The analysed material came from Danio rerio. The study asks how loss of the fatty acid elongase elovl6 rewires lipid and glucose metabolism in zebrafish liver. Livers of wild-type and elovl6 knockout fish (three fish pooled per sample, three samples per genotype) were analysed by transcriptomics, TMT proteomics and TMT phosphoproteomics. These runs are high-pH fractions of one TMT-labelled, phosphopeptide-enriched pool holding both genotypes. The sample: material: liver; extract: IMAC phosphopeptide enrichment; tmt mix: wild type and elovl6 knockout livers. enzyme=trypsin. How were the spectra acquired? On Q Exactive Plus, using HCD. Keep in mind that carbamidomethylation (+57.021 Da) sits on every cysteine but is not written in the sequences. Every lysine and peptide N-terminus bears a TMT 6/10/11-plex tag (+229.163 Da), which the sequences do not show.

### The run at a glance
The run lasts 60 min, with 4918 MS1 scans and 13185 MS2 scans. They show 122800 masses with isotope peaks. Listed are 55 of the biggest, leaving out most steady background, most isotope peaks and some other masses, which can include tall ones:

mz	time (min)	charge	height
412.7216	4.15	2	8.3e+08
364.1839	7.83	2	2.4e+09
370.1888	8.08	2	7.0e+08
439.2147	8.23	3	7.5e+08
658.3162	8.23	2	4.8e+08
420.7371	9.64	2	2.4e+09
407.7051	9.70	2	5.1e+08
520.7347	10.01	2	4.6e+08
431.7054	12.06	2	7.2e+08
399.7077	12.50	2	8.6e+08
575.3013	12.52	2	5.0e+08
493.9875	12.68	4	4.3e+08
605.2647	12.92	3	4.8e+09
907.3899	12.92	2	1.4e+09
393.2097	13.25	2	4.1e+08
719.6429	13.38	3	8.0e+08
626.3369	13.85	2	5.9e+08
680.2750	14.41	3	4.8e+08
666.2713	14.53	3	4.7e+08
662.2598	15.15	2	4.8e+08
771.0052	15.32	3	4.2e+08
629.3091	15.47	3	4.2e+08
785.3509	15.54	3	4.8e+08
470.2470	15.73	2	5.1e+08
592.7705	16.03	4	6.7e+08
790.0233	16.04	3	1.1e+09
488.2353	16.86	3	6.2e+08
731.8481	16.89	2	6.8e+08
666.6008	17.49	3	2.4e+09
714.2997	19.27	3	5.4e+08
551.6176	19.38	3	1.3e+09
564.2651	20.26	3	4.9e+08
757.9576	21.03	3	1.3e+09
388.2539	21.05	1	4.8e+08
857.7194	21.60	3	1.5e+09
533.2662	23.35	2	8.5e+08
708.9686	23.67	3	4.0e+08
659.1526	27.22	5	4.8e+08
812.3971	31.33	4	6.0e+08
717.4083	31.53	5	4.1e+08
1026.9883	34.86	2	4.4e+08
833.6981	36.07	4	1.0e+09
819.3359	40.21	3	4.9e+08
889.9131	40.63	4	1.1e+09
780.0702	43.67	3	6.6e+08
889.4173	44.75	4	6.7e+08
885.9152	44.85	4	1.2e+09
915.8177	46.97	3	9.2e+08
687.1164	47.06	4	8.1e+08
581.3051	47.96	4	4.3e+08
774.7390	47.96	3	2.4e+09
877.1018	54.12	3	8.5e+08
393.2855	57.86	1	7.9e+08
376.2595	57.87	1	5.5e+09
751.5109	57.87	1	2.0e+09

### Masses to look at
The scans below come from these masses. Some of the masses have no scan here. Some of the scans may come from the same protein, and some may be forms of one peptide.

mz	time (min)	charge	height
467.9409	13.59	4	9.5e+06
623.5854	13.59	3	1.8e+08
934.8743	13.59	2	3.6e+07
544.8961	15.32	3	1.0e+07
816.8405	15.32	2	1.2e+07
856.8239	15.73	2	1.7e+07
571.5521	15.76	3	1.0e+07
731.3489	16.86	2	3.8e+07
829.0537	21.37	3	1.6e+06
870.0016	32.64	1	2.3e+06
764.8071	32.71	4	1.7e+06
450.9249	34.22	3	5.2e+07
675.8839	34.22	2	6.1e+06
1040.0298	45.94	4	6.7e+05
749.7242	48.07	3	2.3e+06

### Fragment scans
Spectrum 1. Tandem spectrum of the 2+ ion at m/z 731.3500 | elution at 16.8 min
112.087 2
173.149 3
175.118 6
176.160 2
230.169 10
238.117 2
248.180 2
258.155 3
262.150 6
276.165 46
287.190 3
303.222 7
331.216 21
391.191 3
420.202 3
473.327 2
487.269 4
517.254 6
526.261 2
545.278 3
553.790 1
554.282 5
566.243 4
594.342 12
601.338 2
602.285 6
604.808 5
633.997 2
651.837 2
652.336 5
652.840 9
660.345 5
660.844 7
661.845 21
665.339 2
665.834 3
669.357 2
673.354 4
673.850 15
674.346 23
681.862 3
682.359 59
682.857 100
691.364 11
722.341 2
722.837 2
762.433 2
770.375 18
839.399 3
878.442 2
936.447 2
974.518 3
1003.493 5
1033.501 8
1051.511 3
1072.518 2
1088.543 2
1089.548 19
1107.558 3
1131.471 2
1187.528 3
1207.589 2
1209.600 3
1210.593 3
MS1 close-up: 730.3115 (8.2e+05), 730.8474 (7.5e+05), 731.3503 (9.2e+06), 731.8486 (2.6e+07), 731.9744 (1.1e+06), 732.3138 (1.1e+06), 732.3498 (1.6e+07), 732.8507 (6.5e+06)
Call: TPPS[+79.9663]PAPNESR
Match confidence: very strong
Annotation: imm R-NH3 112.09, y1+ 175.12, intact tag 230.17, y2+ 262.15, a1+ 303.22, b1+ 331.22, y3+ 391.19, y8-H3PO4++ 420.20, y10-H3PO4++ 517.25, y10++ 566.24, b4-H3PO4+ 594.34, y5+ 602.29, parent-H3PO4++ 682.36, parent-H2O++ 722.34, parent-NH3++ 722.84, b6-H3PO4+ 762.43, y7+ 770.38, y8-H3PO4+ 839.40, y9-H3PO4+ 936.45, y10-H3PO4+ 1033.50, y10+ 1131.47

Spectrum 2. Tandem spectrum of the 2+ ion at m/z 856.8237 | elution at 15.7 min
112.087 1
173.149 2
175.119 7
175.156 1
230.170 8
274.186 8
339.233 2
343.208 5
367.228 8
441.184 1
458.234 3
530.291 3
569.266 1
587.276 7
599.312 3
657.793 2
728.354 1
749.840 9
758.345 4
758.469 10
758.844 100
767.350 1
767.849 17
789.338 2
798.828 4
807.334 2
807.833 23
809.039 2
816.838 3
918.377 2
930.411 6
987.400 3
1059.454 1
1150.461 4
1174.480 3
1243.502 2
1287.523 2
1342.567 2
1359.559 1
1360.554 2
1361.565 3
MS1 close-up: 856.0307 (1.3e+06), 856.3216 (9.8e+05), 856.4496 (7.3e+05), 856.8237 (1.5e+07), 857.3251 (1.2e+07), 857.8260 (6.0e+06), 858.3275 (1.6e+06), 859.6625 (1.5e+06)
Call: HYS[+79.9663]ESDEDS[+79.9663]VR
Match confidence: very strong
Annotation: imm R-NH3 112.09, y1+ 175.12, intact tag 230.17, y2+ 274.19, a1+ 339.23, y3-H3PO4+ 343.21, b1+ 367.23, y3+ 441.18, y4-H3PO4+ 458.23, b2+ 530.29, y5-H3PO4+ 587.28, b3-H3PO4+ 599.31, b4-H3PO4+ 728.35, y7-H3PO4+ 789.34, parent-H3PO4++ 807.83, y8-H3PO4+ 918.38, b6-H3PO4+ 930.41, b7-H3PO4+ 1059.45, b8-H3PO4+ 1174.48

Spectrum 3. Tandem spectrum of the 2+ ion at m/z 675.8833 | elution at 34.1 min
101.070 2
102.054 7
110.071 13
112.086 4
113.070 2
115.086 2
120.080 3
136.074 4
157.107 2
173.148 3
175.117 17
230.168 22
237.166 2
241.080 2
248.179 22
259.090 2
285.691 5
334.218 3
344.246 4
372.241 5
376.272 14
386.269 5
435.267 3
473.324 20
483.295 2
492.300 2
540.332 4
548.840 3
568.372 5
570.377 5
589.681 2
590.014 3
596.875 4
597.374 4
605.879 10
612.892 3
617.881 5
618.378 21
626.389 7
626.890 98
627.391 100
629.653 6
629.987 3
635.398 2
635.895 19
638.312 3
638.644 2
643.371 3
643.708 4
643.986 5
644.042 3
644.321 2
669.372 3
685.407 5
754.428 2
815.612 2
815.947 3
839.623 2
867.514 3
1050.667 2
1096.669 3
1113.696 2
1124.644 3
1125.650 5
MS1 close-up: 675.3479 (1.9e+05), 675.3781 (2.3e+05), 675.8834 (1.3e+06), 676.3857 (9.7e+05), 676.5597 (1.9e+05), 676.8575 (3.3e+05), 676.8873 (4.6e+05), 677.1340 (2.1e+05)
Call: RLS[+79.9663]HLFLR
Match confidence: very strong
Annotation: imm H 110.07, imm R-NH3 112.09, imm F 120.08, y1-H2O+ 157.11, y1+ 175.12, intact tag 230.17, b1+ 386.27, y3+ 435.27, b6-H3PO4++ 483.30, b3-H3PO4+ 568.37, parent-H3PO4++ 626.89, parent-H3PO4++ iso1 627.39, y5+ 685.41, y6-H3PO4+ 754.43, y7-H3PO4+ 867.51

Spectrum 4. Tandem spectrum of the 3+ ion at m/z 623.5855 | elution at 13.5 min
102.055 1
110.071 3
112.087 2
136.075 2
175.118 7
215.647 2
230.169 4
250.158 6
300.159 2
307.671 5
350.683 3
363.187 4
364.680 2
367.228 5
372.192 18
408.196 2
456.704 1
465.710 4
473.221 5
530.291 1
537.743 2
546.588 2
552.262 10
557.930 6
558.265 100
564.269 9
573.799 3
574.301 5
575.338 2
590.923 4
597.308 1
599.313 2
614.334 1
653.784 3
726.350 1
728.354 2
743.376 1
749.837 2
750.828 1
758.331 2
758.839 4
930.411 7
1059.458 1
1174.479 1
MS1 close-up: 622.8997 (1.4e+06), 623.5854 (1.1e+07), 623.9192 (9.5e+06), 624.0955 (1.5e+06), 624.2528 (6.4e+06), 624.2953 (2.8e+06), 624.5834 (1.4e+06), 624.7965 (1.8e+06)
Compared with scan 2, this peptide measures about 156.10 Da heavier. Shared peaks include scan 2's b1+, b2+ and y1+.
Call: HYS[+79.9663]ESDEDS[+79.9663]VRR
Match confidence: very strong
Annotation: imm E 102.06, imm H 110.07, imm R-NH3 112.09, imm Y 136.08, y1+ 175.12, y3++ 215.65, intact tag 230.17, y4-H3PO4++ 250.16, b3-H3PO4++ 300.16, y5-H3PO4++ 307.67, b4-H3PO4++ 364.68, b1+ 367.23, y6-H3PO4++ 372.19, b5-H3PO4++ 408.20, b6-H3PO4++ 465.71, y8-H3PO4++ 473.22, b2+ 530.29, y9-H3PO4++ 537.74, parent-H3PO4+++ 590.92, b3-H3PO4+ 599.31, y5-H3PO4+ 614.33, b4-H3PO4+ 728.35, y6-H3PO4+ 743.38, b6-H3PO4+ 930.41, b7-H3PO4+ 1059.46, b8-H3PO4+ 1174.48

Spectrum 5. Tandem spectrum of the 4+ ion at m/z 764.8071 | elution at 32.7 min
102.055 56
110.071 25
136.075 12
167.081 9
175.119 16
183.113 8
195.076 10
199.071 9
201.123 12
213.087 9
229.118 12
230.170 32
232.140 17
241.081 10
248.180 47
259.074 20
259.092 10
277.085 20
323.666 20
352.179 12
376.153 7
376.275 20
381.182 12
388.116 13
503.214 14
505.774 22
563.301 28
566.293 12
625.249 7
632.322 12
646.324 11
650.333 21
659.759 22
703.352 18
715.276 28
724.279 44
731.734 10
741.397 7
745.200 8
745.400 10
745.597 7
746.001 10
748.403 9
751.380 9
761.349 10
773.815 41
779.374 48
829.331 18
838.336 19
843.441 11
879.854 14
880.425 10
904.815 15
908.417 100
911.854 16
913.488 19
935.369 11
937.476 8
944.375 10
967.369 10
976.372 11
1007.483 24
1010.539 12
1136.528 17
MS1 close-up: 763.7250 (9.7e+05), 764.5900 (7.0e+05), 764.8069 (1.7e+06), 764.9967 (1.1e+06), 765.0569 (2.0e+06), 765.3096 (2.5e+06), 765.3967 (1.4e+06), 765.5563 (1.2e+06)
Call: FGESEEVEM[+15.9949]EVES[+79.9663]EDEDDEREGR
Match confidence: very strong
Annotation: imm E 102.06, y1+ 175.12, internal-EV-CO 201.12, internal-EV 229.12, intact tag 230.17, y2+ 232.14, internal-EE-H2O 241.08, internal-EM[+15.9949]-H2O 259.07, internal-EE 259.09, internal-EM[+15.9949] 277.09, y5++ 323.67, internal-VEM[+15.9949] 376.15, y6++ 381.18, y8++ 503.21, b3+ 563.30, y10++ 625.25, b4-H2O+ 632.32, y5+ 646.32, b4+ 650.33, y11-H3PO4++ 659.76, y12-H3PO4++ 724.28, a5+ 751.38, y6+ 761.35, y13-H3PO4++ 773.82, b5+ 779.37, y14-H3PO4++ 838.34, a6+ 880.43, b6+ 908.42, y15-H3PO4++ 911.85, y16-H3PO4++ 976.37, b7+ 1007.48, b8+ 1136.53

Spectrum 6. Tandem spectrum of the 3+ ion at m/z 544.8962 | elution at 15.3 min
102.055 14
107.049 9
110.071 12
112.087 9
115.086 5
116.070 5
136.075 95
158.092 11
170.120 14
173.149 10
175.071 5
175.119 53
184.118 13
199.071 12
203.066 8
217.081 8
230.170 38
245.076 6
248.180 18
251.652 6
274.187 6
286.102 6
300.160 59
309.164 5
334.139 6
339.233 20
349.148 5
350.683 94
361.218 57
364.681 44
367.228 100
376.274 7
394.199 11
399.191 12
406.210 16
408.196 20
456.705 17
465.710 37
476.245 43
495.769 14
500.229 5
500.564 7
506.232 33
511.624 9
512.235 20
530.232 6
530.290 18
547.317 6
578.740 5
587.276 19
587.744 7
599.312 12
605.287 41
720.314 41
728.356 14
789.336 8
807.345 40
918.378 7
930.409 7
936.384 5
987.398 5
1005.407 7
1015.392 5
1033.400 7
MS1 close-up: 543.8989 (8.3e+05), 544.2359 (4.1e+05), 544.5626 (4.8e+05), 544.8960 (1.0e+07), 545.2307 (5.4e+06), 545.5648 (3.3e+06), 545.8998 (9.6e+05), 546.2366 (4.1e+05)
Against scan 2, the neutral mass is about 79.97 Da lighter. Shared peaks include that scan's b1+, b2+, y1+ and y2+. Moved by the same mass: scan 2's y3+ to 361.22.
Call: HYS[+79.9663]ESDEDSVR
Match confidence: very strong
Annotation: imm E 102.06, imm H 110.07, imm R-NH3 112.09, imm Y 136.08, y1-NH3+ 158.09, internal-SD-CO 175.07, y1+ 175.12, b1++ 184.12, internal-ES-H2O 199.07, internal-SD 203.07, internal-ES 217.08, intact tag 230.17, internal-DE 245.08, y2+ 274.19, b3-H3PO4++ 300.16, a1+ 339.23, b3++ 349.15, y3+ 361.22, b4-H3PO4++ 364.68, b1+ 367.23, b5-H3PO4++ 408.20, b6-H3PO4++ 465.71, y4+ 476.25, parent-H3PO4+++ 512.24, b7-H3PO4++ 530.23, b2+ 530.29, y5-H2O+ 587.28, b8-H3PO4++ 587.74, b3-H3PO4+ 599.31, y5+ 605.29, y6+ 720.31, b4-H3PO4+ 728.36, y7-H2O+ 789.34, y7+ 807.35, y8-H2O+ 918.38, b6-H3PO4+ 930.41, y8+ 936.38, y9-H3PO4+ 1005.41

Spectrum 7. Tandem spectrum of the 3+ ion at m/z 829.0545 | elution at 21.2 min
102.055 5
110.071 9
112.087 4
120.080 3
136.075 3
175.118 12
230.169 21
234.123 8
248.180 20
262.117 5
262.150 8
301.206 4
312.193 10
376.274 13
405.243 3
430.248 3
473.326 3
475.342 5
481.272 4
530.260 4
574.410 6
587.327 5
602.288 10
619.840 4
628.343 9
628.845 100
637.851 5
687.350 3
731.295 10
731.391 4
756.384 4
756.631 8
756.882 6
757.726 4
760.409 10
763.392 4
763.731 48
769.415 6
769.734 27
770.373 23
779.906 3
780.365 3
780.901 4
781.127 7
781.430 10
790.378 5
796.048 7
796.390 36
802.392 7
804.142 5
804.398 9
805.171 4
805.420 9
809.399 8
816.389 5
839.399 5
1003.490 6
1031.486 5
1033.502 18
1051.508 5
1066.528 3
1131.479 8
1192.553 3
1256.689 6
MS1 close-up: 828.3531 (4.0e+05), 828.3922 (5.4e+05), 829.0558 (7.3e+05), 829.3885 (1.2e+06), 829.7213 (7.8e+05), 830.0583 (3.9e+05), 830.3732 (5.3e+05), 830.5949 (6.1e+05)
Against scan 1, this peptide measures about 1023.46 Da heavier. The peaks in common include that scan's y1+, y2+, y5+, y7+ and y10+.
Call: AEGAEEKT[+79.9663]PPS[+79.9663]PAPNESR
Match confidence: very strong
Annotation: imm E 102.06, imm R-NH3 112.09, y1+ 175.12, intact tag 230.17, y2+ 262.15, b1+ 301.21, b2+ 430.25, b7++ 587.33, y5+ 602.29, b8-H3PO4++ 628.85, b5+ 687.35, y7+ 770.37, parent-H3PO4+++ 796.39, b11-H3PO4++ 809.40, b6+ 816.39, y8-H3PO4+ 839.40, y10-H3PO4+ 1033.50, y10+ 1131.48, b8-H3PO4+ 1256.69

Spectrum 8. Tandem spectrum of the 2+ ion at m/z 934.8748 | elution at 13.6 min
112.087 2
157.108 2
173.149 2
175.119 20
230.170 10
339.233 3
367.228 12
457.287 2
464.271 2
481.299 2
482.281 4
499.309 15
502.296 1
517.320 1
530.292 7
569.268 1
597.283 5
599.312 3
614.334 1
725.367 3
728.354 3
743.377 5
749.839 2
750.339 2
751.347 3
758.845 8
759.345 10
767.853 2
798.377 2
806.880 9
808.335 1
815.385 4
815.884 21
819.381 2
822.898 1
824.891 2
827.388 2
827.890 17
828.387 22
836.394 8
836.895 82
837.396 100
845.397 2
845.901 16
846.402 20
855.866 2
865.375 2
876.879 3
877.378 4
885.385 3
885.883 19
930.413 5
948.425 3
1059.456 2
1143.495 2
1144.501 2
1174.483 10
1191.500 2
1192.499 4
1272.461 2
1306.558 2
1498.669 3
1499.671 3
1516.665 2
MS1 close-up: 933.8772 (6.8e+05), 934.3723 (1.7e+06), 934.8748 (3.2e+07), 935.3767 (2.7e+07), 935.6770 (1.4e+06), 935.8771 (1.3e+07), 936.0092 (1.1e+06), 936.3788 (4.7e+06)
Same neutral mass as scan 4, at another charge and at about the same time. The peaks in common include scan 4's b1+, b2+ and y1+.
Call: HYS[+79.9663]ESDEDS[+79.9663]VRR
Match confidence: weak
Other possibilities: HYSES[+79.9663]DEDS[+79.9663]VRR - weak
The fragments leave the site open.
Annotation (top candidate): imm R-NH3 112.09, y1-H2O+ 157.11, y1+ 175.12, intact tag 230.17, a1+ 339.23, b1+ 367.23, y4-H3PO4+ 499.31, a2+ 502.30, b2+ 530.29, y4+ 597.28, b3-H3PO4+ 599.31, y5-H3PO4+ 614.33, b4-H3PO4+ 728.35, y6-H3PO4+ 743.38, b5-H3PO4+ 815.39, parent-H3PO4++ 885.88, b6-H3PO4+ 930.41, b7-H3PO4+ 1059.46, b8-H3PO4+ 1174.48, b8+ 1272.46

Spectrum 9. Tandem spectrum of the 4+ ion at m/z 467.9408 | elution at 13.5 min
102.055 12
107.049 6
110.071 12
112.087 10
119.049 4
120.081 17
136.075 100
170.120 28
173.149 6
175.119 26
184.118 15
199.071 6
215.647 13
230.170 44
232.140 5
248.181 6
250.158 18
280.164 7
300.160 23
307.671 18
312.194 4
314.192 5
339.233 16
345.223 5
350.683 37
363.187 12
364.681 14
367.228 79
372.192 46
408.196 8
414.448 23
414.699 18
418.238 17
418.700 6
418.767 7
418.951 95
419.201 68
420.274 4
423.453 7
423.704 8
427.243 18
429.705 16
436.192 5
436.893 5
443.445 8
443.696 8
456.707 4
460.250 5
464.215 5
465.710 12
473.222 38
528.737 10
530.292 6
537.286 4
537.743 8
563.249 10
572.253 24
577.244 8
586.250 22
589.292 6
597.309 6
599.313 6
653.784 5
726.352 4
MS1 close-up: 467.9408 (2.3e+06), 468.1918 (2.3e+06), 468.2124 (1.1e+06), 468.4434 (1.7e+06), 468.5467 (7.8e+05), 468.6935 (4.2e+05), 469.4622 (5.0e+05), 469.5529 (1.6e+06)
The same neutral mass as scan 4, in a different charge state and at about the same time. The peaks in common include that scan's b1+, b2+, y1+ and y3++.
Call: HYS[+79.9663]ESDEDS[+79.9663]VRR
Match confidence: very strong
Annotation: imm E 102.06, imm H 110.07, imm R-NH3 112.09, imm Y 136.08, y1+ 175.12, b1++ 184.12, y3++ 215.65, intact tag 230.17, y4-H3PO4++ 250.16, b3-H3PO4++ 300.16, y5-H3PO4++ 307.67, y2-NH3+ 314.19, a1+ 339.23, b4-H3PO4++ 364.68, b1+ 367.23, y6-H3PO4++ 372.19, b5-H3PO4++ 408.20, y7-H3PO4++ 429.71, parent-H3PO4++++ 443.45, parent-H3PO4++++ iso1 443.70, b6-H3PO4++ 465.71, y8-H3PO4++ 473.22, b2+ 530.29, y9-H3PO4++ 537.74, b3-H3PO4+ 599.31

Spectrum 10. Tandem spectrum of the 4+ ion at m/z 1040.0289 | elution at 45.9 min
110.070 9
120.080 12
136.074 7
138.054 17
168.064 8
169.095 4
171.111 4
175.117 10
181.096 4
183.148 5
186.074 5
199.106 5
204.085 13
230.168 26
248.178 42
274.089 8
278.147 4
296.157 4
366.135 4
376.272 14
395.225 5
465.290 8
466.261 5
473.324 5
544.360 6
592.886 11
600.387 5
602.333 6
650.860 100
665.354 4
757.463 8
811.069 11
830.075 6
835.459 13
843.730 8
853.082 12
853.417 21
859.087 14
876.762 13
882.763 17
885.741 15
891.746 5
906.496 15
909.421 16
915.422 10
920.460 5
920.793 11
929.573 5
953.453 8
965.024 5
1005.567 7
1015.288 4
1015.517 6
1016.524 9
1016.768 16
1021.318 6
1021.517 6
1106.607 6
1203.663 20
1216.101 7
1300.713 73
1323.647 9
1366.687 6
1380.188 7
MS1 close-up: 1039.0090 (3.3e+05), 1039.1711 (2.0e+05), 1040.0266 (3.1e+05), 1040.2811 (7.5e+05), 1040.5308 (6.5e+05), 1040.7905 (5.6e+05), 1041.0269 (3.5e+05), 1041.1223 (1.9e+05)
Call: AGVKDKTGS[+79.9663]GGEGDEEEDGSALPPTVAGLVEVYR
Match confidence: weak
Other possibilities: AGVKDKT[+79.9663]GSGGEGDEEEDGSALPPTVAGLVEVYR - very weak
The fragments leave the site open.
Annotation (top candidate): imm Y 136.07, internal-VA 171.11, y1+ 175.12, internal-PT-H2O 181.10, internal-PT 199.11, intact tag 230.17, internal-PPT-H2O 278.15, internal-PPT 296.16, internal-PPTV 395.23, b5++ 465.29, internal-PPTVA 466.26, y11++ 602.33, y12++ 650.86, y5+ 665.35, b9-H3PO4++ 757.46, y7+ 835.46, b18+++ 843.73, b20+++ 891.75, y8+ 906.50, b21+++ 915.42, b5+ 929.57, b14-H3PO4++ 965.02, y9+ 1005.57, parent-H3PO4++++ 1015.52, y10+ 1106.61, y11+ 1203.66, b18-H3PO4++ 1216.10, y12+ 1300.71, b21-H3PO4++ 1323.65, b22-H3PO4++ 1380.19

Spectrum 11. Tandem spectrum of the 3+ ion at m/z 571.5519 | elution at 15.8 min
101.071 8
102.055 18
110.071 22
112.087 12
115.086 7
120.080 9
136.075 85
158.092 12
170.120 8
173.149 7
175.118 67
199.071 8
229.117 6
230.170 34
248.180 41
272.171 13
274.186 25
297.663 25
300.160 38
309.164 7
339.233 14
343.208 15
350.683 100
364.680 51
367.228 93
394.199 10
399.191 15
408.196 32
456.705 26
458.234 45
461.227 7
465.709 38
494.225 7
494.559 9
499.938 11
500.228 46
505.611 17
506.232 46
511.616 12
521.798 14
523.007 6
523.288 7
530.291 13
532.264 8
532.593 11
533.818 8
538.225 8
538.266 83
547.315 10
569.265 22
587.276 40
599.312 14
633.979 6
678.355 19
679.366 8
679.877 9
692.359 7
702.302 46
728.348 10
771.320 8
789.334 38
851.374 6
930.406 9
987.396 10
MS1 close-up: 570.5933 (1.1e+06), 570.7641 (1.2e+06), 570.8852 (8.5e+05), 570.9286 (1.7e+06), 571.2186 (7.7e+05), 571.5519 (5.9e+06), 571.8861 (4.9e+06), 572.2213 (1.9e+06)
The same neutral mass as scan 2, in a different charge state and at about the same time. Recurring here: scan 2's b1+, b2+, y1+ and y2+.
Call: HYS[+79.9663]ESDEDS[+79.9663]VR
Match confidence: very strong
Annotation: imm E 102.06, imm H 110.07, imm R-NH3 112.09, imm Y 136.08, y1-NH3+ 158.09, y1+ 175.12, intact tag 230.17, y2+ 274.19, b3-H3PO4++ 300.16, a1+ 339.23, y3-H3PO4+ 343.21, b4-H3PO4++ 364.68, b1+ 367.23, b5-H3PO4++ 408.20, y4-H3PO4+ 458.23, b6-H3PO4++ 465.71, b2+ 530.29, y5-H3PO4+ 587.28, b3-H3PO4+ 599.31, y6-H3PO4+ 702.30, b4-H3PO4+ 728.35, y7-H3PO4+ 789.33, b6-H3PO4+ 930.41

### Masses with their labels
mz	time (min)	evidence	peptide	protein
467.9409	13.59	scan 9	HYS[+79.9663]ESDEDS[+79.9663]VRR	eef2k
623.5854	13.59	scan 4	HYS[+79.9663]ESDEDS[+79.9663]VRR	eef2k
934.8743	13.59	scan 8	HYS[+79.9663]ESDEDS[+79.9663]VRR (site uncertain)	eef2k
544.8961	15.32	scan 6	HYS[+79.9663]ESDEDSVR	eef2k
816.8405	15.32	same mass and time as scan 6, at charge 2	HYS[+79.9663]ESDEDSVR	eef2k
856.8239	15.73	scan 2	HYS[+79.9663]ESDEDS[+79.9663]VR	eef2k
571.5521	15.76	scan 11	HYS[+79.9663]ESDEDS[+79.9663]VR	eef2k
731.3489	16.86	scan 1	TPPS[+79.9663]PAPNESR	mta3
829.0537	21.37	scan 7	AEGAEEKT[+79.9663]PPS[+79.9663]PAPNESR	mta3
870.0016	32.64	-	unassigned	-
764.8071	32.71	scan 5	FGESEEVEM[+15.9949]EVES[+79.9663]EDEDDEREGR	sf3a1
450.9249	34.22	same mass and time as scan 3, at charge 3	RLS[+79.9663]HLFLR	rasip1
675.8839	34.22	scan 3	RLS[+79.9663]HLFLR	rasip1
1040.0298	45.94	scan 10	AGVKDKTGS[+79.9663]GGEGDEEEDGSALPPTVAGLVEVYR (site uncertain)	rasip1
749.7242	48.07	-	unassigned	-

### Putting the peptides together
- Scans 1 and 7: 2 peptides of Metastasis-associated protein MTA3 isoform X1 (mta3, A0AC58GUE7). These scans cover residues 422-439 of its 709 residues.
- Scans 2, 4, 6, 8, 9 and 11: 2 peptides of Eukaryotic elongation factor 2 kinase (eef2k, E7F318). These scans cover residues 488-499 of its 744 residues.
- Scans 3 and 10: 2 peptides of Ras-interacting protein 1 isoform X1 (rasip1, A0AC58HF53). These scans cover residues 94-101 and 757-790 of its 989 residues.